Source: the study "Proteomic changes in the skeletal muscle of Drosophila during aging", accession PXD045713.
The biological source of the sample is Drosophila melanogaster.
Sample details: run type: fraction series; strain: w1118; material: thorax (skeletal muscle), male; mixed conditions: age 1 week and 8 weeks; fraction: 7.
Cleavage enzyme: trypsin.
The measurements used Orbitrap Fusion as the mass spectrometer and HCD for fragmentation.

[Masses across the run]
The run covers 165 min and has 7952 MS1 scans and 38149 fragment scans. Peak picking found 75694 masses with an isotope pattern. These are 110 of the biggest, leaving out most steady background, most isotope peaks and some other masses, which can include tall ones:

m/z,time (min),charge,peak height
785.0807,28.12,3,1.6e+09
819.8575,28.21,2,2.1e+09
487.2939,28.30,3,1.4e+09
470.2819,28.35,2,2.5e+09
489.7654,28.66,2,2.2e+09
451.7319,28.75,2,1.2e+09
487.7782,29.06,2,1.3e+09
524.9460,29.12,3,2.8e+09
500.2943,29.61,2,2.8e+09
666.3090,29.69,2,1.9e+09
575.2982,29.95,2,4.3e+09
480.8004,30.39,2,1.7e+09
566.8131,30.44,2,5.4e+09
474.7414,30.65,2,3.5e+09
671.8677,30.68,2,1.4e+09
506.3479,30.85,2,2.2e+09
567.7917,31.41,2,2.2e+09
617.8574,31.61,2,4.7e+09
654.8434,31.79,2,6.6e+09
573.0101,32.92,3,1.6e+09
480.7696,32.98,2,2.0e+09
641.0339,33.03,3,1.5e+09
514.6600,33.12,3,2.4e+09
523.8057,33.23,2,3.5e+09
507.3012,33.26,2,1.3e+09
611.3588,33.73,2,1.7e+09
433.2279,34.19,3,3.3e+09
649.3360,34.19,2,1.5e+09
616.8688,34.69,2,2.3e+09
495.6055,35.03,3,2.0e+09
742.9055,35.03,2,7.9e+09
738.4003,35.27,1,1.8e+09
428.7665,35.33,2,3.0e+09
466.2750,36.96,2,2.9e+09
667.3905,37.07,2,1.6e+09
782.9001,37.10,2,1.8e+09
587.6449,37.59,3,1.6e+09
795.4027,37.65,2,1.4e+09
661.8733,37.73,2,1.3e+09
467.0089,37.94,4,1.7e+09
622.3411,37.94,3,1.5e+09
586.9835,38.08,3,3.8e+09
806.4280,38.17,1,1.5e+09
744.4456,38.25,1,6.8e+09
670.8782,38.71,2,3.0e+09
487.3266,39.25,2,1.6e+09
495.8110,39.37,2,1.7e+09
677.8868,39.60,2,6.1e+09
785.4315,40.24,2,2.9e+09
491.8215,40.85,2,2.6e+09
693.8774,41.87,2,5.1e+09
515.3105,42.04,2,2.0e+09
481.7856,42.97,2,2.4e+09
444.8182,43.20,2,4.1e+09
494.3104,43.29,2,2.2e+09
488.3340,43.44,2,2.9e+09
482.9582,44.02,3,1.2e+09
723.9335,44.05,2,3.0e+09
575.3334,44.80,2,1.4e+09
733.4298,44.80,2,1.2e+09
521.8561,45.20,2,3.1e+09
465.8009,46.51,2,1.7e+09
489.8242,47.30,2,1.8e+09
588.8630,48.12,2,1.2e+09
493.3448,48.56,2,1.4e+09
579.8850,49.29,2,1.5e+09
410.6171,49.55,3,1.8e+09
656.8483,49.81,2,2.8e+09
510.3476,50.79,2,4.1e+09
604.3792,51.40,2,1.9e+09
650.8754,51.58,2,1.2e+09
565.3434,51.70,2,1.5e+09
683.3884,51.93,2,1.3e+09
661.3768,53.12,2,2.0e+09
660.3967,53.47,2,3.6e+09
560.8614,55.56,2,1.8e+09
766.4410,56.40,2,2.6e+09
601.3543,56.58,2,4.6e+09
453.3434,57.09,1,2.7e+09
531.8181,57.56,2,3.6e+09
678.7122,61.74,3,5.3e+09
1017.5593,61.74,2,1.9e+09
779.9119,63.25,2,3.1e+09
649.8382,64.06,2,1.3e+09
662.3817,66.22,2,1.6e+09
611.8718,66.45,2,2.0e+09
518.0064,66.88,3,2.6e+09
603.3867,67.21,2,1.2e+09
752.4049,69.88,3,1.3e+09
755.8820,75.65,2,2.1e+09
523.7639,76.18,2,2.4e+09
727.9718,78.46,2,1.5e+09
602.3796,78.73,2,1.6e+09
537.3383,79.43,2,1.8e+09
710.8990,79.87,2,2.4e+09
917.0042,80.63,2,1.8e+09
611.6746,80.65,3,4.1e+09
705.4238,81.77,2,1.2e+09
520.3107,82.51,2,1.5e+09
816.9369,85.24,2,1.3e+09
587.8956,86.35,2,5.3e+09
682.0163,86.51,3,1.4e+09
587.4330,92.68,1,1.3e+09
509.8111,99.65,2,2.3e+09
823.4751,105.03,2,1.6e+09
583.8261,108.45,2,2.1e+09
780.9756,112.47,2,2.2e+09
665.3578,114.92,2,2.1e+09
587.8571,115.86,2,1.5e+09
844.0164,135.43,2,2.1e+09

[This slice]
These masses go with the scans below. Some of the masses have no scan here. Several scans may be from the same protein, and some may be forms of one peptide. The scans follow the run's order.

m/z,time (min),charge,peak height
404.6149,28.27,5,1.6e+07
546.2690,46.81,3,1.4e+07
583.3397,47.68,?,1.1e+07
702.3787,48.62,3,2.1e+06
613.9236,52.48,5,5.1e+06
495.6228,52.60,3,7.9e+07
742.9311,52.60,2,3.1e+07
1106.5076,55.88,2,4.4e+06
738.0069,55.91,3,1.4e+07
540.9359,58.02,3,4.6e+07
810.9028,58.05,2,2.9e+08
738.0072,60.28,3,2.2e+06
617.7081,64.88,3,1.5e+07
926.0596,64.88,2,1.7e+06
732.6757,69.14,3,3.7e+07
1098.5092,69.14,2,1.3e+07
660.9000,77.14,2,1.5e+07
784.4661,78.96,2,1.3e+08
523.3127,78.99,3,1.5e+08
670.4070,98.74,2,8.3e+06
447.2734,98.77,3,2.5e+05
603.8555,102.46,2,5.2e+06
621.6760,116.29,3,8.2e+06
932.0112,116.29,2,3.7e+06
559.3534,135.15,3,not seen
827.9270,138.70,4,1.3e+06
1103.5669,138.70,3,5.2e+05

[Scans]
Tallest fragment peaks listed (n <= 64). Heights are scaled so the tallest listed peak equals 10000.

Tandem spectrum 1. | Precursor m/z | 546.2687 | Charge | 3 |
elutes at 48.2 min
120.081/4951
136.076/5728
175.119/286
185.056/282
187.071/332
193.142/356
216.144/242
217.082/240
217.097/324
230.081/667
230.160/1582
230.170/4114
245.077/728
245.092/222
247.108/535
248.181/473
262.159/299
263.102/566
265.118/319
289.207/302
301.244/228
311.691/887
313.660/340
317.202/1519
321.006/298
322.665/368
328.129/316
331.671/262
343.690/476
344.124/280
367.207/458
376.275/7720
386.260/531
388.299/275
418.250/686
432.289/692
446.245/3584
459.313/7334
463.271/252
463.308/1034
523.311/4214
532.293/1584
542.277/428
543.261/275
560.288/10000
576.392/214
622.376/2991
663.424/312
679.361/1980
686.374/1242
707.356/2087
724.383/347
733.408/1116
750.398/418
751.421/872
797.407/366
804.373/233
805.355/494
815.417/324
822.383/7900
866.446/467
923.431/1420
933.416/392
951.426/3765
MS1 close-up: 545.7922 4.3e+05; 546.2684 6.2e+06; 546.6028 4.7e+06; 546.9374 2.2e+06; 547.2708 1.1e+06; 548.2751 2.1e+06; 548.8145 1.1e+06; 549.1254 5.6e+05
Hits:
1. [TMT6plex]-SENFDEYM[Oxidation]K[TMT6plex] | 0.99
From: Fatty acid-binding protein, muscle (fabp, Q8INK3)
Assigned peaks:
560.288	b(3)
822.383	b(5)
376.275	y(1)
459.313	y(2)-CH4SO
136.076	Y immonium
120.081	F immonium
523.311	y(2)
230.170	intact tag
951.426	b(6)
446.245	b(2)
622.376	y(3)-CH4SO
707.356	b(4)
679.361	a(4)
532.293	a(3)
230.160	y(2)-CH4SO²⁺
317.202	b(1)
923.431	a(6)
686.374	y(3)
311.691	y(3)-CH4SO²⁺
751.421	y(4)-CH4SO
245.077	internal-DE
418.250	a(2)
263.102	internal-FD
805.355	b(5)-NH3
343.690	y(3)²⁺
866.446	y(5)-CH4SO
542.277	b(3)-H2O
933.416	b(6)-H2O
797.407	y(4)-H2O
815.417	y(4)
289.207	a(1)
262.159	y(2)²⁺
543.261	b(3)-NH3
217.082	internal-DE-CO
804.373	b(5)-H2O

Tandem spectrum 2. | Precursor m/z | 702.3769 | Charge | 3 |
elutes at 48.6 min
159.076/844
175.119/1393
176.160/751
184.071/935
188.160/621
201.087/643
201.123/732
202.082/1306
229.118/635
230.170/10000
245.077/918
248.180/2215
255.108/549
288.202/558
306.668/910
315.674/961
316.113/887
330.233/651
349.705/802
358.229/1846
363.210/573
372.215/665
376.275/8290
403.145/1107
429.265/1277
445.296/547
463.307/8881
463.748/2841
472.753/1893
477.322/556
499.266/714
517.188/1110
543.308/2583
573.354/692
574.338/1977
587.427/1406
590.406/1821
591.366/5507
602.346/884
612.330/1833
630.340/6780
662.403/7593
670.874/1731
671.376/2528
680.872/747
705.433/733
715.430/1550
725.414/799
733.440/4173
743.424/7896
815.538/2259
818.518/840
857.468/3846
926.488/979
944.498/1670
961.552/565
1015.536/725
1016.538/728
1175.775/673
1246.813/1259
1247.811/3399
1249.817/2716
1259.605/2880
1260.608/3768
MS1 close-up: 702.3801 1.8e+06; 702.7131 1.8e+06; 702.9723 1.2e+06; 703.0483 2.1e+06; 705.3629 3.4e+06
Hits:
1. [TMT6plex]-QANSINSAEDLAAQSK[TMT6plex] | 0.99
From: Clumsy, isoform B (clumsy, Q0E8N6)
Assigned peaks:
230.170	intact tag
463.307	y(2)
376.275	y(1)
743.424	b(5)
662.403	y(4)
630.340	b(4)
591.366	y(3)
733.440	y(5)
857.468	b(6)
1260.608	b(10) isotope
1259.605	b(10)
543.308	b(3)
574.338	y(3)-NH3
358.229	b(1)
612.330	b(4)-H2O
944.498	b(7)
715.430	y(5)-H2O
202.082	internal-NS
429.265	b(2)
403.145	internal-SAED
926.488	b(7)-H2O
184.071	internal-NS-H2O
245.077	internal-ED
316.113	internal-AED
602.346	a(4)
159.076	internal-SA
725.414	b(5)-H2O
201.123	internal-SI
1016.538	b(8) isotope
1015.536	b(8)
573.354	y(3)-H2O
330.233	a(1)
201.087	internal-AE
229.118	internal-DL
961.552	y(7)
445.296	y(2)-H2O

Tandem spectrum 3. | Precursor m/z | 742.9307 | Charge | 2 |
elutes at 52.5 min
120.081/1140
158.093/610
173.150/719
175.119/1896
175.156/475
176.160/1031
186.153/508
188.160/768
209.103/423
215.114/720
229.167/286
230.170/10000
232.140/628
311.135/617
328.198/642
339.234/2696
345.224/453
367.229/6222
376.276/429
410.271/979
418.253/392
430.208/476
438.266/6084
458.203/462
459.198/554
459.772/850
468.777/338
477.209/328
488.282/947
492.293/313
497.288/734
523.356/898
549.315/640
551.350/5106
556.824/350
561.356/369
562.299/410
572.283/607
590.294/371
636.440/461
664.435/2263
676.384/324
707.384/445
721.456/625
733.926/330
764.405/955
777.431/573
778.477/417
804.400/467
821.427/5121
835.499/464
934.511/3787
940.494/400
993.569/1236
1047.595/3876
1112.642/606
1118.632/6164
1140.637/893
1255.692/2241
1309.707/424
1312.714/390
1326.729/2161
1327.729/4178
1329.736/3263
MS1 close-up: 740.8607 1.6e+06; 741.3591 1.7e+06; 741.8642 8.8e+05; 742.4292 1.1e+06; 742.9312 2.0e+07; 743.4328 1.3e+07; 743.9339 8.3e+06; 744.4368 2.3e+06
Hits:
1. [TMT6plex]-HALIGGGTGFIGR | 0.99
From: CG8768 protein (CG8768, E1UIK7)
Assigned peaks:
230.170	intact tag
367.229	b(1)
1118.632	y(12)
438.266	b(2)
821.427	y(9)
551.350	b(3)
1047.595	y(11)
934.511	y(10)
339.234	a(1)
664.435	b(4)
175.119	y(1)
993.569	b(9)
120.081	F immonium
410.271	a(2)
764.405	y(8)
488.282	b(9)-H2O²⁺
523.356	a(3)
1140.637	b(10)
459.772	b(8)-H2O²⁺
497.288	b(9)²⁺
215.114	y(2)-NH3
328.198	y(3)-NH3
549.315	y(5)
232.140	y(2)
721.456	b(5)
158.093	y(1)-NH3
1112.642	a(10)
804.400	y(9)-NH3
835.499	b(7)
636.440	a(4)
345.224	y(3)
707.384	y(7)
778.477	b(6)
418.253	b(7)²⁺
468.777	b(8)²⁺
733.926	prec-H2O²⁺
492.293	y(4)

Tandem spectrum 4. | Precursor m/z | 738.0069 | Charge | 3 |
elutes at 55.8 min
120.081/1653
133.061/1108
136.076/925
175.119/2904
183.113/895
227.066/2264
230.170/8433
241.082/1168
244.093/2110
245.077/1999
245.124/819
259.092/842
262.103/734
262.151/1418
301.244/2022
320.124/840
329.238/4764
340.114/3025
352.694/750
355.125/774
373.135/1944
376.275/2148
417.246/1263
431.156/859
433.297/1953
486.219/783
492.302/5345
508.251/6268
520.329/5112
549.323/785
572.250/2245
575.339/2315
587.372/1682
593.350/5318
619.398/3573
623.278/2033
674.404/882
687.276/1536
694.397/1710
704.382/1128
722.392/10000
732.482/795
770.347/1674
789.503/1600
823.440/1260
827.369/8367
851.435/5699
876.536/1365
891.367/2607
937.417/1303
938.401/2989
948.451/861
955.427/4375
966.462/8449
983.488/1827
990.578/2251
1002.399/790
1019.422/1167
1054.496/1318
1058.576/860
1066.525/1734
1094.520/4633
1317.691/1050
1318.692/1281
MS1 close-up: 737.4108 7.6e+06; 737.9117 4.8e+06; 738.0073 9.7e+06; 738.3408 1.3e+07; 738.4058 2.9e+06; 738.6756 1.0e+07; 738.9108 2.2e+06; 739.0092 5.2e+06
Hits:
1. [TMT6plex]-VYTEEDQVQGFDYM[Oxidation]SR | 0.99
From: CG8768 protein (CG8768, E1UIK7)
Assigned peaks:
722.392	b(4)
966.462	b(6)
230.170	intact tag
827.369	y(7)-CH4SO
508.251	y(4)-CH4SO
851.435	b(5)
492.302	b(2)
593.350	b(3)
329.238	b(1)
1094.520	b(7)
955.427	y(8)-CH4SO
175.119	y(1)
891.367	y(7)
575.339	b(3)-H2O
227.066	internal-ED-H2O
572.250	y(4)
244.093	internal-DQ
623.278	y(5)-CH4SO
301.244	a(1)
245.077	internal-ED
373.135	internal-EDQ
1066.525	a(7)
694.397	a(4)
770.347	y(6)-CH4SO
120.081	F immonium
687.276	y(5)
262.151	y(2)
1054.496	y(9)-CH4SO
823.440	a(5)
241.082	internal-EE-H2O
1019.422	y(8)
704.382	b(4)-H2O
136.076	Y immonium
948.451	b(6)-H2O
259.092	internal-EE
320.124	internal-GFD
245.124	y(2)-NH3
1002.399	y(8)-NH3
355.125	internal-EDQ-H2O

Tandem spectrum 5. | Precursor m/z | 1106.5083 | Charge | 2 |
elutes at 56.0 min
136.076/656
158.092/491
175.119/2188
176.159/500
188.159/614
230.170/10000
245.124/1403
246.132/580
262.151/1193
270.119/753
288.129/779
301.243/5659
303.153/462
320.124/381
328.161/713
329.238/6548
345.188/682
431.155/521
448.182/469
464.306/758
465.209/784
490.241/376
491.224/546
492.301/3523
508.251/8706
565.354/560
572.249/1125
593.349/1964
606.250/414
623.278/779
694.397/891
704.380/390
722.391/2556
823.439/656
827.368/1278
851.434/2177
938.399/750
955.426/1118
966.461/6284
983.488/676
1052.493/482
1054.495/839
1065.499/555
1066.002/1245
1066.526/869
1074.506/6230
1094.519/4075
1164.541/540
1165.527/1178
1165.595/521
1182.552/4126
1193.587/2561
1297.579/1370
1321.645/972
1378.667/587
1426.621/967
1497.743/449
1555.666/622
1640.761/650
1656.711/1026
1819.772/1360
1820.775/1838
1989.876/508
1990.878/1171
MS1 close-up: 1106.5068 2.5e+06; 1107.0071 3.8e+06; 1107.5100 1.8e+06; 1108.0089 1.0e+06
Same neutral mass as scan 4, in a different charge state and at about the same time. The peaks in common include scan 4's b(3), b(4), b(5), b(6), b(7), y(1), y(2) and y(4).
Hits:
1. [TMT6plex]-VYTEEDQVQGFDYM[Oxidation]SR | 0.99
From: CG8768 protein (CG8768, E1UIK7)
Assigned peaks:
230.170	intact tag
508.251	y(4)-CH4SO
329.238	b(1)
966.461	b(6)
1074.506	prec-CH4SO²⁺
301.243	a(1)
1182.552	y(10)-CH4SO
1094.519	b(7)
492.301	b(2)
1193.587	b(8)
722.391	b(4)
175.119	y(1)
851.434	b(5)
593.349	b(3)
1820.775	y(15)-CH4SO isotope
245.124	y(2)-NH3
1297.579	y(11)-CH4SO
1819.772	y(15)-CH4SO
827.368	y(7)-CH4SO
262.151	y(2)
572.249	y(4)
955.426	y(8)-CH4SO
1656.711	y(14)-CH4SO
1321.645	b(9)
1426.621	y(12)-CH4SO
694.397	a(4)
1066.526	a(7)
1054.495	y(9)-CH4SO
623.278	y(5)-CH4SO
464.306	a(2)
345.188	y(3)-CH4SO
136.076	Y immonium
823.439	a(5)
1640.761	b(12)
1555.666	y(13)-CH4SO
1378.667	b(10)
565.354	a(3)
1165.595	a(8)
158.092	y(1)-NH3
448.182	internal-QGFD
704.380	b(4)-H2O
320.124	internal-GFD

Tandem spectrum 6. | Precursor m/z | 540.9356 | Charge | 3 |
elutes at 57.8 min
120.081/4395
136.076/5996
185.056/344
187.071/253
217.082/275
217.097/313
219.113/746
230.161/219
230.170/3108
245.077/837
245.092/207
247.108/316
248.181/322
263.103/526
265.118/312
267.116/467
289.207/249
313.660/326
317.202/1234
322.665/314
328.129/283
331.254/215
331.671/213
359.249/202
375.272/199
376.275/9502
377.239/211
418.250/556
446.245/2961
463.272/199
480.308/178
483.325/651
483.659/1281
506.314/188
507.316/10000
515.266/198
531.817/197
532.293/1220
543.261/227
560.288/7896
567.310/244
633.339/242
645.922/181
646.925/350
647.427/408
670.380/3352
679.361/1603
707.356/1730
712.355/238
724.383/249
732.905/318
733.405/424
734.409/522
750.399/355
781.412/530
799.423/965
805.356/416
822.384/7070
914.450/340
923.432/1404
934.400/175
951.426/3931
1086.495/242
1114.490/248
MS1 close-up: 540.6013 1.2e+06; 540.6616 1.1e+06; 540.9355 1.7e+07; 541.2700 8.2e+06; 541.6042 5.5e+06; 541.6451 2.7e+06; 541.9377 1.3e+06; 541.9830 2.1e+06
Relative to scan 1, the neutral mass is about 16.00 Da lighter. Recurring here: that scan's b(1), b(2), b(3), b(4), b(5), b(6) and y(1). Moved by the same mass: that scan's y(2) to 507.316, y(3) to 670.380, y(4) to 799.423.
Hits:
1. [TMT6plex]-SENFDEYMK[TMT6plex] | 0.99
From: Fatty acid-binding protein, muscle (fabp, Q8INK3)
Assigned peaks:
507.316	y(2)
376.275	y(1)
560.288	b(3)
822.384	b(5)
136.076	Y immonium
120.081	F immonium
951.426	b(6)
670.380	y(3)
230.170	intact tag
446.245	b(2)
707.356	b(4)
679.361	a(4)
923.432	a(6)
317.202	b(1)
532.293	a(3)
799.423	y(4)
245.077	internal-DE
418.250	a(2)
781.412	y(4)-H2O
263.103	internal-FD
805.356	b(5)-NH3
914.450	y(5)
217.082	internal-DE-CO
289.207	a(1)
1114.490	b(7)
1086.495	a(7)
543.261	b(3)-NH3
359.249	y(1)-NH3
934.400	b(6)-NH3

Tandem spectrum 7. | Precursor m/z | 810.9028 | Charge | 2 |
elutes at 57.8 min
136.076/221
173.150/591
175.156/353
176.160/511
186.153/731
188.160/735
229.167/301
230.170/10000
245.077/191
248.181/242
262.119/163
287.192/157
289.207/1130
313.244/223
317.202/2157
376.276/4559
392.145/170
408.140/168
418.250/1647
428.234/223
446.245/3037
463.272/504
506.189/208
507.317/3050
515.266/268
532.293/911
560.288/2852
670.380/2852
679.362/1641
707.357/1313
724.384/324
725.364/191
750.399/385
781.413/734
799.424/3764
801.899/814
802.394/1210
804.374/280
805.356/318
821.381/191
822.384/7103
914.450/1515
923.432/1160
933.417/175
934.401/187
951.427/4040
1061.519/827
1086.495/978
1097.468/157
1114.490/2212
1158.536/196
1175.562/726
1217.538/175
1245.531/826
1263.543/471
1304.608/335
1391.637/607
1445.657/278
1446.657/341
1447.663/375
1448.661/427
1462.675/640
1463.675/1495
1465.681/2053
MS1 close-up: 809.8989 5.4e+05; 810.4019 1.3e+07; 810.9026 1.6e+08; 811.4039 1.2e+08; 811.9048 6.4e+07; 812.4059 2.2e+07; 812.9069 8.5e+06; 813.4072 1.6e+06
Same neutral mass as scan 6, in a different charge state and at about the same time. Recurring here: that scan's b(5), b(6), b(7), y(1), y(2), y(3), y(4) and y(5).
Hits:
1. [TMT6plex]-SENFDEYMK[TMT6plex] | 0.99
From: Fatty acid-binding protein, muscle (fabp, Q8INK3)
Assigned peaks:
230.170	intact tag
822.384	b(5)
376.276	y(1)
951.427	b(6)
799.424	y(4)
507.317	y(2)
446.245	b(2)
560.288	b(3)
670.380	y(3)
1114.490	b(7)
317.202	b(1)
418.250	a(2)
679.362	a(4)
914.450	y(5)
707.357	b(4)
802.394	prec-NH3²⁺
923.432	a(6)
289.207	a(1)
1086.495	a(7)
532.293	a(3)
1061.519	y(6)
1245.531	b(8)
801.899	prec-H2O²⁺
781.413	y(4)-H2O
1175.562	y(7)
1304.608	y(8)
805.356	b(5)-NH3
804.374	b(5)-H2O
428.234	b(2)-H2O
136.076	Y immonium
506.189	internal-ENFD
1158.536	y(7)-NH3
245.077	internal-DE
934.401	b(6)-NH3
1217.538	a(8)
933.417	b(6)-H2O
392.145	internal-FDE
408.140	internal-DEY
262.119	internal-NF
1097.468	b(7)-NH3

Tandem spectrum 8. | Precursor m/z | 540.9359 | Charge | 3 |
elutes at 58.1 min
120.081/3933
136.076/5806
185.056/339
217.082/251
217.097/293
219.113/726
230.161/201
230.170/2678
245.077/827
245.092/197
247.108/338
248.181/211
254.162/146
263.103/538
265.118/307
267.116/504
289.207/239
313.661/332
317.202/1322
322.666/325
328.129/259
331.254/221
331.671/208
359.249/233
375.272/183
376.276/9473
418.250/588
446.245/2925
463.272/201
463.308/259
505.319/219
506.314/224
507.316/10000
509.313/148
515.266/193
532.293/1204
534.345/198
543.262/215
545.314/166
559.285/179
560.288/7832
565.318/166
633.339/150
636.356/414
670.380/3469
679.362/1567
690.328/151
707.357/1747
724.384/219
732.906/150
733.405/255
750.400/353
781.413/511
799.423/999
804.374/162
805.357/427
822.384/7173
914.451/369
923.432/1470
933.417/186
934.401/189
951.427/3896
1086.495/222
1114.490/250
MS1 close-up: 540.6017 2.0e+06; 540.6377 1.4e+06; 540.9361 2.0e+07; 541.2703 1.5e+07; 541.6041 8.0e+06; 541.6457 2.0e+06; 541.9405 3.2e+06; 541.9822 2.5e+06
The same precursor as scan 6 and at about the same time. Recurring here: that scan's b(5), b(6), b(7), y(1), y(2), y(3), y(4) and y(5).
Hits:
1. [TMT6plex]-SENFDEYMK[TMT6plex] | 0.99
From: Fatty acid-binding protein, muscle (fabp, Q8INK3)
Assigned peaks:
507.316	y(2)
376.276	y(1)
560.288	b(3)
822.384	b(5)
136.076	Y immonium
120.081	F immonium
951.427	b(6)
670.380	y(3)
446.245	b(2)
230.170	intact tag
707.357	b(4)
679.362	a(4)
923.432	a(6)
317.202	b(1)
532.293	a(3)
799.423	y(4)
245.077	internal-DE
418.250	a(2)
263.103	internal-FD
781.413	y(4)-H2O
805.357	b(5)-NH3
914.451	y(5)
217.082	internal-DE-CO
1114.490	b(7)
289.207	a(1)
359.249	y(1)-NH3
1086.495	a(7)
543.262	b(3)-NH3
934.401	b(6)-NH3
933.417	b(6)-H2O
804.374	b(5)-H2O
690.328	b(4)-NH3
254.162	y(2)²⁺

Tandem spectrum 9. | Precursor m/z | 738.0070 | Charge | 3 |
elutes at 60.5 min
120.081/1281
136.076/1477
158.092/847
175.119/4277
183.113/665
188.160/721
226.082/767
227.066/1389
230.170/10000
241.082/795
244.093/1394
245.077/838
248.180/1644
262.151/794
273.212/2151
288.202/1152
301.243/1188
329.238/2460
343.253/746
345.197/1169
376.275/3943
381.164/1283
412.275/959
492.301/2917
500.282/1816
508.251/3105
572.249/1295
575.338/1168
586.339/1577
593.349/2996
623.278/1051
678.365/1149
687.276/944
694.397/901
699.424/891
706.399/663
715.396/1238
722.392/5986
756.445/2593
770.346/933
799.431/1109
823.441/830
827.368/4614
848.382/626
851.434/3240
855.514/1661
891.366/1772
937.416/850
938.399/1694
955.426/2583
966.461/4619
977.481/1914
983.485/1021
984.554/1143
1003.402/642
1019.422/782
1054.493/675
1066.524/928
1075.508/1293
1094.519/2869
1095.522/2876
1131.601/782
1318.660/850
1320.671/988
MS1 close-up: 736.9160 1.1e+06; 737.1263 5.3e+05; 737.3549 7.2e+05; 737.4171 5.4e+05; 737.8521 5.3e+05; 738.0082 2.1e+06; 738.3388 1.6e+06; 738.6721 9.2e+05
Same precursor as scan 4, but 5 min later. Shared peaks include scan 4's b(6), b(7), y(1), y(2), y(4), y(5), y(7) and y(8).
Hits:
1. [TMT6plex]-VYTEEDQVQGFDYM[Oxidation]SR | 0.99
From: CG8768 protein (CG8768, E1UIK7)
Assigned peaks:
230.170	intact tag
722.392	b(4)
966.461	b(6)
827.368	y(7)-CH4SO
175.119	y(1)
851.434	b(5)
508.251	y(4)-CH4SO
593.349	b(3)
492.301	b(2)
1095.522	b(7) isotope
1094.519	b(7)
955.426	y(8)-CH4SO
329.238	b(1)
891.366	y(7)
136.076	Y immonium
572.249	y(4)
120.081	F immonium
301.243	a(1)
575.338	b(3)-H2O
623.278	y(5)-CH4SO
687.276	y(5)
770.346	y(6)-CH4SO
1066.524	a(7)
694.397	a(4)
158.092	y(1)-NH3
823.441	a(5)
262.151	y(2)
1019.422	y(8)
1054.493	y(9)-CH4SO

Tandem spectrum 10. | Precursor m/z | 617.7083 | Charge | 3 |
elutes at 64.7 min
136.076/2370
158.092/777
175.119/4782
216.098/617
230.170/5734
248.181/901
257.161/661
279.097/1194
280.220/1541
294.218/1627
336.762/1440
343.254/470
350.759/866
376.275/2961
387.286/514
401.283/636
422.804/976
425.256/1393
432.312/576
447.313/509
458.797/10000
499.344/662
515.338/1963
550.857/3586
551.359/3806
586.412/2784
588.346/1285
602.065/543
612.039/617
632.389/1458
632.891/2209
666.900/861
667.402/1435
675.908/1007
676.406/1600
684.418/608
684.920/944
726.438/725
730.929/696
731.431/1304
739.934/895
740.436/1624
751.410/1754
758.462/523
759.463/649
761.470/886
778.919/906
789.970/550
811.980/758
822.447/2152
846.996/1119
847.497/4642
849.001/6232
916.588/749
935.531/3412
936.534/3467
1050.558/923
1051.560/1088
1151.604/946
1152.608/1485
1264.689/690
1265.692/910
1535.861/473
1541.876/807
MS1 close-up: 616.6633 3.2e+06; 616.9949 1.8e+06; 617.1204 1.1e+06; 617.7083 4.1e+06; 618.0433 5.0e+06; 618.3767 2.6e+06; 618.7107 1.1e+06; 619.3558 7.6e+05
Hits:
1. [TMT6plex]-K[TMT6plex]ITDIAYSQVVR | 0.99
From: AFG3 like matrix AAA peptidase subunit 2, isoform A (Afg3l2, Q8T4G5)
Assigned peaks:
458.797	b(4)²⁺
230.170	intact tag
175.119	y(1)
551.359	b(6)²⁺ isotope
550.857	b(6)²⁺
936.534	y(8) isotope
935.531	y(8)
136.076	Y immonium
632.891	b(7)²⁺ isotope
822.447	y(7)
515.338	b(5)²⁺
751.410	y(6)
294.218	b(1)²⁺
676.406	b(8)²⁺ isotope
632.389	b(7)²⁺
588.346	y(5)
1051.560	y(9) isotope
675.908	b(8)²⁺
1151.604	y(10)
1050.558	y(9)
1265.692	y(11) isotope
739.934	b(9)²⁺
350.759	b(2)²⁺
666.900	b(8)-H2O²⁺
158.092	y(1)-NH3
916.588	b(4)
730.929	b(9)-H2O²⁺
1264.689	y(11)
257.161	y(2)-NH3
401.283	b(3)²⁺
216.098	internal-SQ
612.039	prec-NH3³⁺

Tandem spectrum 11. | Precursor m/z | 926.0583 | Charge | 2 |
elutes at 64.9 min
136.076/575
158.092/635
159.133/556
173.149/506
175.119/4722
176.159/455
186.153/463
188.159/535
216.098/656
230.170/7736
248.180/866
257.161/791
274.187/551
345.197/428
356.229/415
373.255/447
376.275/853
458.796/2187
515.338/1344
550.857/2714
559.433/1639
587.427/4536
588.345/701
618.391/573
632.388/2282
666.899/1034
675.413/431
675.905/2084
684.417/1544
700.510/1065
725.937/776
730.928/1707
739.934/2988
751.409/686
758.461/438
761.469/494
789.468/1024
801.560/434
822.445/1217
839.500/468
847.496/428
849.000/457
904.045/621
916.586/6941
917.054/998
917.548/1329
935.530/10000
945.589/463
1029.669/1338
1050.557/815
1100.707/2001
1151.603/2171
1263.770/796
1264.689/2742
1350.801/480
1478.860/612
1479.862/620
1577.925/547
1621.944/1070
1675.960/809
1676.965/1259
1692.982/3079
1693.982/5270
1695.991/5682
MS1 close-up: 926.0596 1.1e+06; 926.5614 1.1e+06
Same neutral mass as scan 10, in a different charge state and at about the same time. Recurring here: scan 10's y(1), y(5), y(6), y(7), y(8), y(9), y(10) and y(11).
Hits:
1. [TMT6plex]-K[TMT6plex]ITDIAYSQVVR | 0.99
From: AFG3 like matrix AAA peptidase subunit 2, isoform A (Afg3l2, Q8T4G5)
Assigned peaks:
935.530	y(8)
230.170	intact tag
916.586	b(4)
175.119	y(1)
587.427	b(1)
739.934	b(9)²⁺
1264.689	y(11)
550.857	b(6)²⁺
632.388	b(7)²⁺
1151.603	y(10)
675.905	b(8)²⁺
1100.707	b(6)
730.928	b(9)-H2O²⁺
559.433	a(1)
1029.669	b(5)
917.548	prec-NH3²⁺
822.445	y(7)
700.510	b(2)
666.899	b(8)-H2O²⁺
789.468	b(10)²⁺
917.054	prec-H2O²⁺
1050.557	y(9)
1263.770	b(7)
257.161	y(2)-NH3
588.345	y(5)
751.409	y(6)
216.098	internal-SQ
158.092	y(1)-NH3
1479.862	b(9) isotope
1478.860	b(9)
136.076	Y immonium
274.187	y(2)
1577.925	b(10)
1350.801	b(8)
373.255	y(3)
801.560	b(3)
356.229	y(3)-NH3

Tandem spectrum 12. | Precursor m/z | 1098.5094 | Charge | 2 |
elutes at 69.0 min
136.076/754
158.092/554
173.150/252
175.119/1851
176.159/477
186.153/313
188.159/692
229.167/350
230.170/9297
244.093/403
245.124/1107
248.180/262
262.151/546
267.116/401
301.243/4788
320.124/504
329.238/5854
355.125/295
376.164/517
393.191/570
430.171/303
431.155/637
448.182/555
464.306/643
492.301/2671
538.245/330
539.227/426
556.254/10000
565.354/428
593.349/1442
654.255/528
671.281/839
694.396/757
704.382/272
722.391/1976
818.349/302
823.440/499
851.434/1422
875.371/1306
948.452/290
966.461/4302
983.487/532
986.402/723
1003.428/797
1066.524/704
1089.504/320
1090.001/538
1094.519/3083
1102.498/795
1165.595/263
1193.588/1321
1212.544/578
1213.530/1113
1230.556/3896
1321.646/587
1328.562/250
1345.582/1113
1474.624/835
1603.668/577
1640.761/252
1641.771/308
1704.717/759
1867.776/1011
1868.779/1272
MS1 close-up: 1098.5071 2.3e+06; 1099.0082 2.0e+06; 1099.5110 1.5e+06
Compared with scan 4, the neutral mass is about 15.99 Da lighter. Recurring here: that scan's b(2), b(3), b(4), b(5), b(6), b(7), y(1) and y(2). Moved by the same mass: that scan's y(4) to 556.254, y(5) to 671.281, y(7) to 875.371, y(8) to 1003.428.
Hits:
1. [TMT6plex]-VYTEEDQVQGFDYMSR | 0.99
From: CG8768 protein (CG8768, E1UIK7)
Assigned peaks:
556.254	y(4)
230.170	intact tag
329.238	b(1)
301.243	a(1)
966.461	b(6)
1230.556	y(10)
1094.519	b(7)
492.301	b(2)
722.391	b(4)
175.119	y(1)
593.349	b(3)
851.434	b(5)
1193.588	b(8)
875.371	y(7)
1868.779	y(15) isotope
1213.530	y(10)-NH3
1345.582	y(11)
245.124	y(2)-NH3
1867.776	y(15)
671.281	y(5)
1474.624	y(12)
1003.428	y(8)
1102.498	y(9)
1704.717	y(14)
694.396	a(4)
136.076	Y immonium
986.402	y(8)-NH3
1066.524	a(7)
464.306	a(2)
1321.646	b(9)
1212.544	y(10)-H2O
1603.668	y(13)
393.191	y(3)
448.182	internal-QGFD
158.092	y(1)-NH3
262.151	y(2)
1090.001	prec-NH3²⁺
654.255	y(5)-NH3
376.164	y(3)-NH3
320.124	internal-GFD
823.440	a(5)
565.354	a(3)
539.227	y(4)-NH3
244.093	internal-DQ
538.245	y(4)-H2O
1089.504	prec-H2O²⁺
1641.771	b(12) isotope
818.349	y(6)
948.452	b(6)-H2O
704.382	b(4)-H2O
1165.595	a(8)
1640.761	b(12)
1328.562	y(11)-NH3

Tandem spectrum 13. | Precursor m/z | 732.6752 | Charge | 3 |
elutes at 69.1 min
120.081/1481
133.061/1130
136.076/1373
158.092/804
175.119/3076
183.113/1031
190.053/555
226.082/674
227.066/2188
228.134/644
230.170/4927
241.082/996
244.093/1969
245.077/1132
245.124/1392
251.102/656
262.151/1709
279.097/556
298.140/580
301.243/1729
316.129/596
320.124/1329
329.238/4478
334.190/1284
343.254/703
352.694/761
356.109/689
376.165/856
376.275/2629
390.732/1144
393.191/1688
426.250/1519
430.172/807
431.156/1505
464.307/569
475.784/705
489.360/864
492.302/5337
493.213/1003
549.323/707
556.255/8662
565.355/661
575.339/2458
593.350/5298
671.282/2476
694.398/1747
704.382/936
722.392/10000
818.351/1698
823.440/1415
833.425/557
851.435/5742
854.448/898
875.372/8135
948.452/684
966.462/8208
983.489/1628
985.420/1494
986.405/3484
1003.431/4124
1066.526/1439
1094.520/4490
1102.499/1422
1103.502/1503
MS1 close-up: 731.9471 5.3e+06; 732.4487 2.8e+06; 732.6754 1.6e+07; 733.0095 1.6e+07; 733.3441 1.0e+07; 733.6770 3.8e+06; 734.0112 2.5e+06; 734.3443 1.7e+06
The same neutral mass as scan 12, at another charge and at about the same time. Shared peaks include scan 12's y(2), y(3), y(4), y(5), y(6), y(7), y(8) and y(9).
Hits:
1. [TMT6plex]-VYTEEDQVQGFDYMSR | 0.99
From: CG8768 protein (CG8768, E1UIK7)
Assigned peaks:
722.392	b(4)
556.255	y(4)
966.462	b(6)
875.372	y(7)
851.435	b(5)
492.302	b(2)
593.350	b(3)
230.170	intact tag
1094.520	b(7)
329.238	b(1)
1003.431	y(8)
986.405	y(8)-NH3
175.119	y(1)
671.282	y(5)
575.339	b(3)-H2O
227.066	internal-ED-H2O
244.093	internal-DQ
694.398	a(4)
301.243	a(1)
262.151	y(2)
818.351	y(6)
393.191	y(3)
1103.502	y(9) isotope
985.420	y(8)-H2O
120.081	F immonium
1066.526	a(7)
1102.499	y(9)
823.440	a(5)
245.124	y(2)-NH3
136.076	Y immonium
320.124	internal-GFD
245.077	internal-ED
493.213	y(8)-H2O²⁺
704.382	b(4)-H2O
376.165	y(3)-NH3
158.092	y(1)-NH3
948.452	b(6)-H2O
565.355	a(3)
251.102	internal-DY-CO
228.134	internal-QV
464.307	a(2)
833.425	b(5)-H2O
279.097	internal-DY

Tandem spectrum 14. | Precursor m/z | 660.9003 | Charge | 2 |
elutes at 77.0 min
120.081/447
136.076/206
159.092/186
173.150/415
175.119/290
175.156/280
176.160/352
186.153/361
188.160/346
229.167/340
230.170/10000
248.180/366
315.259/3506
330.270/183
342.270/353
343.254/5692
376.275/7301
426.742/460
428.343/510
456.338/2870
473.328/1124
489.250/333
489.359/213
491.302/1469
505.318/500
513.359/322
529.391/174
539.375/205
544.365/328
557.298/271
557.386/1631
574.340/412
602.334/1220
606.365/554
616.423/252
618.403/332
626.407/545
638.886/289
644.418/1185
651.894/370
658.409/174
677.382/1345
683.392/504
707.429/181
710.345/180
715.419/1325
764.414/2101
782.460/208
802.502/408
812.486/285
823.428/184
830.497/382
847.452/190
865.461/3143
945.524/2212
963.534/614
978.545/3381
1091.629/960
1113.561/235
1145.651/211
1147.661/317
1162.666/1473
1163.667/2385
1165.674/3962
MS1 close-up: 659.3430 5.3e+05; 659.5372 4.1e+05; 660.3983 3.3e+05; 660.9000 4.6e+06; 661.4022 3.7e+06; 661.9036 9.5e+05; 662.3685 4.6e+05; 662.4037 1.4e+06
Hits:
1. [TMT6plex]-IITSWDK[TMT6plex] | 0.99
From: Transmembrane protein 126 (Tmem126, Q9VLM7)
Assigned peaks:
230.170	intact tag
376.275	y(1)
343.254	b(1)
315.259	a(1)
978.545	y(6)
865.461	y(5)
456.338	b(2)
945.524	b(6)
764.414	y(4)
557.386	b(3)
491.302	y(2)
677.382	y(3)
644.418	b(4)
626.407	b(4)-H2O
428.343	a(2)
802.502	a(5)
830.497	b(5)
651.894	prec-H2O²⁺
812.486	b(5)-H2O
616.423	a(4)
539.375	b(3)-H2O
847.452	y(5)-H2O
159.092	W immonium
529.391	a(3)

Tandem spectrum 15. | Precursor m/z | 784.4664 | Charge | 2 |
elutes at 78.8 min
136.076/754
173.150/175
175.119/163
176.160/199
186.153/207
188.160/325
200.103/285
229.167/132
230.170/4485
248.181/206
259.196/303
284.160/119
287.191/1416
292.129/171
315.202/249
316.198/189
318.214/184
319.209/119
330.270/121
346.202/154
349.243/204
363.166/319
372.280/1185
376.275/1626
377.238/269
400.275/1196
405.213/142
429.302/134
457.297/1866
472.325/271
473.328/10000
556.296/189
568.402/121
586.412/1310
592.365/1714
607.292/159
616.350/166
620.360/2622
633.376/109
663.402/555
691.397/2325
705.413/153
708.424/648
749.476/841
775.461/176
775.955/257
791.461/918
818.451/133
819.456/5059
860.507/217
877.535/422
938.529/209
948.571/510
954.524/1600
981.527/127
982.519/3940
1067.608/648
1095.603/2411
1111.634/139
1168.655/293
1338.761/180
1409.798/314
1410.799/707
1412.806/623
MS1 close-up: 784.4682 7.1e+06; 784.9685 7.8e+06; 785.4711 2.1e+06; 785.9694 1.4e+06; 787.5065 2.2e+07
Hits:
1. [TMT6plex]-GLGYAQYLPK[TMT6plex] | 0.99
From: AFG3 like matrix AAA peptidase subunit 2, isoform A (Afg3l2, Q8T4G5)
Assigned peaks:
473.328	y(2)
819.456	b(6)
230.170	intact tag
982.519	b(7)
620.360	b(4)
1095.603	b(8)
691.397	b(5)
457.297	b(3)
592.365	a(4)
376.275	y(1)
954.524	a(7)
287.191	b(1)
586.412	y(3)
400.275	b(2)
372.280	a(2)
791.461	a(6)
749.476	y(4)
136.076	Y immonium
1067.608	a(8)
663.402	a(5)
948.571	y(6)
877.535	y(5)
363.166	internal-YAQ
259.196	a(1)
1168.655	y(8)
200.103	internal-AQ
775.955	prec-NH3²⁺
860.507	y(5)-NH3
775.461	prec-H2O²⁺
292.129	internal-QY
405.213	internal-QYL
1111.634	y(7)
429.302	a(3)
568.402	y(3)-H2O

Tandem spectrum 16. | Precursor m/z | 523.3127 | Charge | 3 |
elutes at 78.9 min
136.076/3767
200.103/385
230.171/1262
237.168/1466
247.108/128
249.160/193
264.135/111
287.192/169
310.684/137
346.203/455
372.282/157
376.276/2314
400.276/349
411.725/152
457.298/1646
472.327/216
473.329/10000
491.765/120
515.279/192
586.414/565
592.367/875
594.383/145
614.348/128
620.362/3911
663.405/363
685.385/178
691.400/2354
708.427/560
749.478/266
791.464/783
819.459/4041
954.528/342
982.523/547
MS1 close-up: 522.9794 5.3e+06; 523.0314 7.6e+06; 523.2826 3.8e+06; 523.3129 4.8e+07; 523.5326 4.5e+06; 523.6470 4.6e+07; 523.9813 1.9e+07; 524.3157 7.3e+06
The same neutral mass as scan 15, in a different charge state and at about the same time. The peaks in common include scan 15's b(4), b(5), b(6), b(7), y(1), y(2), y(3) and y(4).
Hits:
1. [TMT6plex]-GLGYAQYLPK[TMT6plex] | 0.99
From: AFG3 like matrix AAA peptidase subunit 2, isoform A (Afg3l2, Q8T4G5)
Assigned peaks:
473.329	y(2)
819.459	b(6)
620.362	b(4)
136.076	Y immonium
691.400	b(5)
376.276	y(1)
457.298	b(3)
237.168	y(2)²⁺
230.171	intact tag
592.367	a(4)
791.464	a(6)
586.414	y(3)
982.523	b(7)
200.103	internal-AQ
663.405	a(5)
400.276	b(2)
954.528	a(7)
749.478	y(4)
287.192	b(1)
372.282	a(2)

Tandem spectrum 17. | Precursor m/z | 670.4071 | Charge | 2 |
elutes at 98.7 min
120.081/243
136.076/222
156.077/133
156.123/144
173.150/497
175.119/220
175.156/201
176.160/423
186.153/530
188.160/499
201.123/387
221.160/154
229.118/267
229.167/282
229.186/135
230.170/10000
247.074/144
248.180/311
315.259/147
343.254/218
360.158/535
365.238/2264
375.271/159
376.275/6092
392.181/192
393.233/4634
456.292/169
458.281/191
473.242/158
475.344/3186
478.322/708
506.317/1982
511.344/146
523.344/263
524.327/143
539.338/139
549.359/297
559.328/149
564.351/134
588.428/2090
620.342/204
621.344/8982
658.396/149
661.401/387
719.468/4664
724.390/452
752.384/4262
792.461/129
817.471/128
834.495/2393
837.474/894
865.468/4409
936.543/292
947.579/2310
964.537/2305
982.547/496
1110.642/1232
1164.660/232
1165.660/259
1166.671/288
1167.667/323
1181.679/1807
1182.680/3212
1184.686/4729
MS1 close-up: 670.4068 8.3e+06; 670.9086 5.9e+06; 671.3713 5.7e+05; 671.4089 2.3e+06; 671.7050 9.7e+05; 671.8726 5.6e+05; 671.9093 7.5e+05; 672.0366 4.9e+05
Hits:
1. [TMT6plex]-YLDMLVK[TMT6plex] | 0.99
From: Oskyddad, isoform A (osy, Q86P18)
Assigned peaks:
230.170	intact tag
621.344	b(3)
376.275	y(1)
719.468	y(4)
393.233	b(1)
865.468	b(5)
752.384	b(4)
475.344	y(2)
834.495	y(5)
947.579	y(6)
964.537	b(6)
365.238	a(1)
588.428	y(3)
506.317	b(2)
837.474	a(5)
478.322	a(2)
360.158	internal-LDM
724.390	a(4)
661.401	prec-H2O²⁺
201.123	internal-LD-CO
936.543	a(6)
229.118	internal-LD
136.076	Y immonium
473.242	internal-LDML
247.074	internal-DM
817.471	y(5)-NH3

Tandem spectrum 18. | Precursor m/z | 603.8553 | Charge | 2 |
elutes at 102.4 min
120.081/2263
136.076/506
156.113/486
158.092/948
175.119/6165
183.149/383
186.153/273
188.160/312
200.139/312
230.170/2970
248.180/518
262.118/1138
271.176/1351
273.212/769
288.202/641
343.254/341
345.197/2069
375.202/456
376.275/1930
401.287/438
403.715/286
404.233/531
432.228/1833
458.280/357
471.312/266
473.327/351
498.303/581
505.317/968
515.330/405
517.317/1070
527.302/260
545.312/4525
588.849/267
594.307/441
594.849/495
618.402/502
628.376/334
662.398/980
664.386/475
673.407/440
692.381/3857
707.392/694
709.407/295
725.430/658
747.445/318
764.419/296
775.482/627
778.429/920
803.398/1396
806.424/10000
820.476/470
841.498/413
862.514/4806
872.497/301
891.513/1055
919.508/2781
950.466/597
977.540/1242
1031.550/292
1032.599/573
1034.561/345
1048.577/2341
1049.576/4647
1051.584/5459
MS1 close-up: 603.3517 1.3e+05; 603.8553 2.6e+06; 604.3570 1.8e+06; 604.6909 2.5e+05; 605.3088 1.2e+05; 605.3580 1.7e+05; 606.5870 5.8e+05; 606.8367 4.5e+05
Hits:
1. [TMT6plex]-DSIFNILR | 0.99
From: RE12402p (Dmel\CG11737, Q9VHQ5)
Assigned peaks:
806.424	b(5)
175.119	y(1)
862.514	y(7)
545.312	b(3)
692.381	b(4)
230.170	intact tag
919.508	b(6)
120.081	F immonium
345.197	b(1)
432.228	b(2)
271.176	y(2)-NH3
262.118	internal-FN
517.317	a(3)
891.513	a(6)
662.398	y(5)
158.092	y(1)-NH3
778.429	a(5)
288.202	y(2)
775.482	y(6)
498.303	y(4)-NH3
1032.599	b(7)
404.233	a(2)
594.849	prec-H2O²⁺
664.386	a(4)
375.202	internal-IFN
401.287	y(3)
515.330	y(4)
527.302	b(3)-H2O

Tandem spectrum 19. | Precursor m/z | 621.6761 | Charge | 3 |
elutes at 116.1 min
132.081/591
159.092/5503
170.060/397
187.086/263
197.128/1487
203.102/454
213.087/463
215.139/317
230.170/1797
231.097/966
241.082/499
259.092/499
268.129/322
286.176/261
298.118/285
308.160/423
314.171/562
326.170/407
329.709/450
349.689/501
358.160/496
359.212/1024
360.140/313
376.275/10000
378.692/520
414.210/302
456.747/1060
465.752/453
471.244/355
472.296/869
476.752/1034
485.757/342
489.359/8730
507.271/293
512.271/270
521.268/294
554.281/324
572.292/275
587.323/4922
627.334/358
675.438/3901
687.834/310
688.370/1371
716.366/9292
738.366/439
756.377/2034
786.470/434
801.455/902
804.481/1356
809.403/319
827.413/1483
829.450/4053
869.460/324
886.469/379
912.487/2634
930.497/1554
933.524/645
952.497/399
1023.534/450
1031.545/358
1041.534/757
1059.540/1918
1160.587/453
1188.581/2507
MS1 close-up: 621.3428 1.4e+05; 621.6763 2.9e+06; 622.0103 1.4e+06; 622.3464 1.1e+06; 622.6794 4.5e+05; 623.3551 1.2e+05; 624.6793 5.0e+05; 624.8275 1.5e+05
Hits:
1. [TMT6plex]-ELDELTEEWLK[TMT6plex] | 0.99
From: Glia maturation factor (GMF, Q9VJL6)
Assigned peaks:
376.275	y(1)
716.366	b(4)
489.359	y(2)
159.092	W immonium
587.323	b(3)
829.450	b(5)
675.438	y(3)
912.487	b(6)-H2O
1188.581	b(8)
1059.540	b(7)
230.170	intact tag
930.497	b(6)
197.128	internal-LT-H2O
688.370	a(4)
804.481	y(4)
359.212	b(1)
231.097	internal-TE
801.455	a(5)
472.296	b(2)
1041.534	b(7)-H2O
933.524	y(5)
241.082	internal-EE-H2O
259.092	internal-EE
358.160	internal-LDE
213.087	internal-TE-H2O
203.102	internal-TE-CO
1160.587	a(8)
329.709	y(3)-NH3²⁺
786.470	y(4)-H2O
1031.545	a(7)
471.244	internal-LDEL
215.139	internal-LT
360.140	internal-TEE

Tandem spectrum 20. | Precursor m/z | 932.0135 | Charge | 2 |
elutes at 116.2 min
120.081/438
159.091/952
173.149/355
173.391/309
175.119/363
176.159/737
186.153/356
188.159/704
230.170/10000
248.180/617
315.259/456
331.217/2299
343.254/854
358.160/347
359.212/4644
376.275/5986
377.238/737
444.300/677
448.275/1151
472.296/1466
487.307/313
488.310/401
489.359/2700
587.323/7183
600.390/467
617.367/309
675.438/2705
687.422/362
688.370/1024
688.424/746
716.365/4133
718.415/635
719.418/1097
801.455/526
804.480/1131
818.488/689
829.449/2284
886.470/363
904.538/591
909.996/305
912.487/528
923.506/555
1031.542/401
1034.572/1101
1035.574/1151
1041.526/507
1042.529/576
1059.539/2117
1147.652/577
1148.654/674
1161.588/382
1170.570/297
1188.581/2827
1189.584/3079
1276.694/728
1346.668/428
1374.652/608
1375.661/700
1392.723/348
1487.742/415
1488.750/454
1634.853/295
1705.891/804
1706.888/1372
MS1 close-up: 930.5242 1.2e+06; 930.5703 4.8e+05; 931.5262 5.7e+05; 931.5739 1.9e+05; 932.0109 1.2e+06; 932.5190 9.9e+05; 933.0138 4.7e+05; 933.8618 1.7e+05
The same neutral mass as scan 19, at another charge and at about the same time. Recurring here: that scan's b(4), b(5), b(7), b(8), y(1), y(2), y(3) and y(4).
Hits:
1. [TMT6plex]-ELDELTEEWLK[TMT6plex] | 0.99
From: Glia maturation factor (GMF, Q9VJL6)
Assigned peaks:
230.170	intact tag
587.323	b(3)
376.275	y(1)
359.212	b(1)
716.365	b(4)
1189.584	b(8) isotope
1188.581	b(8)
675.438	y(3)
489.359	y(2)
331.217	a(1)
829.449	b(5)
1059.539	b(7)
472.296	b(2)
1035.574	y(6) isotope
804.480	y(4)
1034.572	y(6)
688.370	a(4)
159.091	W immonium
1276.694	y(8)
1375.661	b(9) isotope
444.300	a(2)
1148.654	y(7) isotope
1374.652	b(9)
1147.652	y(7)
1042.529	b(7)-H2O isotope
912.487	b(6)-H2O
801.455	a(5)
1041.526	b(7)-H2O
1488.750	b(10) isotope
1346.668	a(9)
1487.742	b(10)
1031.542	a(7)
358.160	internal-LDE
1170.570	b(8)-H2O

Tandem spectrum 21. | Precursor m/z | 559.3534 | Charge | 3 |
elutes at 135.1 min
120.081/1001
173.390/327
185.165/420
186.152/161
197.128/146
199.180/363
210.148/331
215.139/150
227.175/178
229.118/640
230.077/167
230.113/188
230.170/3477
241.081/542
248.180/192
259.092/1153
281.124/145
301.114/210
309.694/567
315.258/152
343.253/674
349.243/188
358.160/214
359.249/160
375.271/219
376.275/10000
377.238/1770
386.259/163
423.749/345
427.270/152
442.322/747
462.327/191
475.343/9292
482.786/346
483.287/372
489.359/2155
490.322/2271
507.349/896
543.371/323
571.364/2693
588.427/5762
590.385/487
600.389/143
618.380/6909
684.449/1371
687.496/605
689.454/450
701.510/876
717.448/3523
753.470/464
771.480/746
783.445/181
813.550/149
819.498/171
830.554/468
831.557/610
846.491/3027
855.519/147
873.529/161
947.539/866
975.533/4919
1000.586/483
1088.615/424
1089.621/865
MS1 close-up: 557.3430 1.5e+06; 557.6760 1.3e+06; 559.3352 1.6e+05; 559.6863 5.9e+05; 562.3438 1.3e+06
Hits:
1. [TMT6plex]-FLQVEELLVK[TMT6plex] | 0.99
From: L-aminoadipate-semialdehyde dehydrogenase-phosphopantetheinyl transferase (eap, Q8SXB3)
Assigned peaks:
376.275	y(1)
475.343	y(2)
618.380	b(3)
588.427	y(3)
975.533	b(6)
717.448	b(4)
230.170	intact tag
846.491	b(5)
490.322	b(2)
377.238	b(1)
259.092	internal-EE
120.081	F immonium
701.510	y(4)
947.539	a(6)
229.118	internal-VE
241.081	internal-EE-H2O
590.385	a(3)
830.554	y(5)
689.454	a(4)
1088.615	b(7)
199.180	internal-LL-CO
358.160	internal-VEE
462.327	a(2)
349.243	a(1)
227.175	internal-LL
359.249	y(1)-NH3

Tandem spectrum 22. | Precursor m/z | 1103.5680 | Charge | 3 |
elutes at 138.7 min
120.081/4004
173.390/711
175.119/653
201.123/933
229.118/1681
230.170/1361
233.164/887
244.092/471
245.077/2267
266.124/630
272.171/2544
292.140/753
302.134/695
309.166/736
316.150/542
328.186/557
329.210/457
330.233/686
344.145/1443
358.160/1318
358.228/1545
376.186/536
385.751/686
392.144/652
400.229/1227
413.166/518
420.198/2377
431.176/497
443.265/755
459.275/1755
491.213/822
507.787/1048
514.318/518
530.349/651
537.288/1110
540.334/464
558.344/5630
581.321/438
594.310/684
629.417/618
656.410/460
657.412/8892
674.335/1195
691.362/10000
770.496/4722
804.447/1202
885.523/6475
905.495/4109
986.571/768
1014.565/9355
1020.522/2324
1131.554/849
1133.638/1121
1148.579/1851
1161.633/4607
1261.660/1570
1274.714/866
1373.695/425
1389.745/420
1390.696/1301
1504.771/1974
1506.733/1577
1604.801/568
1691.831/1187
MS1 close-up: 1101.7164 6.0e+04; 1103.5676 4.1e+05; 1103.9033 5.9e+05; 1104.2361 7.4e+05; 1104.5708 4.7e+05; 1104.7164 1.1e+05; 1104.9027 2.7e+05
Hits:
1. [TMT6plex]-QTVVLDEFIDDISVDELQDTLPGHQPR | 0.99
From: Glia maturation factor (GMF, Q9VJL6)
Assigned peaks:
691.362	y(6)
1014.565	b(7)
657.412	b(4)
885.523	b(6)
558.344	b(3)
770.496	b(5)
1161.633	b(8)
905.495	y(8)
120.081	F immonium
272.171	y(2)
420.198	internal-PGHQ
1020.522	y(9)
245.077	internal-DE
1504.771	b(11)
1148.579	y(10)
459.275	b(2)
229.118	internal-LD
1261.660	y(11)
358.228	b(1)
344.145	internal-IDD
230.170	intact tag
358.160	internal-LDE
1390.696	y(12)
400.229	y(3)
804.447	y(7)
674.335	y(6)-NH3
1691.831	y(15)
1133.638	a(8)
537.288	y(4)
201.123	internal-TV
1274.714	b(9)
1131.554	y(10)-NH3
491.213	internal-FIDD
986.571	a(7)
292.140	internal-PGH
302.134	internal-SVD
330.233	a(1)
594.310	y(5)
175.119	y(1)
392.144	internal-DEF
530.349	a(3)
266.124	internal-HQ
629.417	a(4)
1604.801	y(14)
328.186	internal-VLD
316.150	internal-DIS
376.186	internal-FID
431.176	internal-DDIS
244.092	internal-QD
540.334	b(3)-H2O
1389.745	b(10)

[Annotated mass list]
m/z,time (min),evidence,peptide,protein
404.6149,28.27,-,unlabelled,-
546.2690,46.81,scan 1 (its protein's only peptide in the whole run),[TMT6plex]-SENFDEYM[Oxidation]K[TMT6plex],fabp (rests on one peptide)
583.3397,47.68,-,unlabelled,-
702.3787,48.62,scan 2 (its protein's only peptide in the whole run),[TMT6plex]-QANSINSAEDLAAQSK[TMT6plex],clumsy (rests on one peptide)
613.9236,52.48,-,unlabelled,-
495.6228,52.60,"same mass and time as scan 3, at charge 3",[TMT6plex]-HALIGGGTGFIGR,CG8768 protein (E1UIK7)
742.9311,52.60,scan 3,[TMT6plex]-HALIGGGTGFIGR,CG8768 protein (E1UIK7)
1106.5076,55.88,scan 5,[TMT6plex]-VYTEEDQVQGFDYM[Oxidation]SR,CG8768 protein (E1UIK7)
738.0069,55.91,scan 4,[TMT6plex]-VYTEEDQVQGFDYM[Oxidation]SR,CG8768 protein (E1UIK7)
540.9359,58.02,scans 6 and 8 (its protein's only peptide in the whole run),[TMT6plex]-SENFDEYMK[TMT6plex],fabp (rests on one peptide)
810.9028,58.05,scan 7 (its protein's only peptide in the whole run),[TMT6plex]-SENFDEYMK[TMT6plex],fabp (rests on one peptide)
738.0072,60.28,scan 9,[TMT6plex]-VYTEEDQVQGFDYM[Oxidation]SR,CG8768 protein (E1UIK7)
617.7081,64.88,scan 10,[TMT6plex]-K[TMT6plex]ITDIAYSQVVR,Afg3l2
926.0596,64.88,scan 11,[TMT6plex]-K[TMT6plex]ITDIAYSQVVR,Afg3l2
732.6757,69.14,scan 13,[TMT6plex]-VYTEEDQVQGFDYMSR,CG8768 protein (E1UIK7)
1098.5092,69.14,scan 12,[TMT6plex]-VYTEEDQVQGFDYMSR,CG8768 protein (E1UIK7)
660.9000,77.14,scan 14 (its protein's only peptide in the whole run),[TMT6plex]-IITSWDK[TMT6plex],Tmem126 (rests on one peptide)
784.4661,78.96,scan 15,[TMT6plex]-GLGYAQYLPK[TMT6plex],Afg3l2
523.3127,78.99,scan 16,[TMT6plex]-GLGYAQYLPK[TMT6plex],Afg3l2
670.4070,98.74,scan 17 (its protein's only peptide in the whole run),[TMT6plex]-YLDMLVK[TMT6plex],osy (rests on one peptide)
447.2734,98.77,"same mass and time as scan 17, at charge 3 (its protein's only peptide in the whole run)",[TMT6plex]-YLDMLVK[TMT6plex],osy (rests on one peptide)
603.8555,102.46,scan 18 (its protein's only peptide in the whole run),[TMT6plex]-DSIFNILR,RE12402p (Q9VHQ5) (rests on one peptide)
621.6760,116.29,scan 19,[TMT6plex]-ELDELTEEWLK[TMT6plex],GMF
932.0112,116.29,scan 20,[TMT6plex]-ELDELTEEWLK[TMT6plex],GMF
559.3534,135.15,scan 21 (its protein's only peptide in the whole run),[TMT6plex]-FLQVEELLVK[TMT6plex],eap (rests on one peptide)
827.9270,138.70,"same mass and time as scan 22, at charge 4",[TMT6plex]-QTVVLDEFIDDISVDELQDTLPGHQPR,GMF
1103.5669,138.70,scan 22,[TMT6plex]-QTVVLDEFIDDISVDELQDTLPGHQPR,GMF

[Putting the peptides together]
- Scans 3, 4, 5, 9, 12 and 13: 2 peptides of CG8768 protein (CG8768, E1UIK7). These scans cover residues 9-21 and 126-141 of its 302 residues.
- Scans 10, 11, 15 and 16: 2 peptides of AFG3 like matrix AAA peptidase subunit 2, isoform A (Afg3l2, Q8T4G5). These scans cover residues 620-629 and 670-681 of its 826 residues.
- Scans 19, 20 and 22: 2 peptides of Glia maturation factor (GMF, Q9VJL6). These scans cover residues 40-66 and 124-134 of its 138 residues.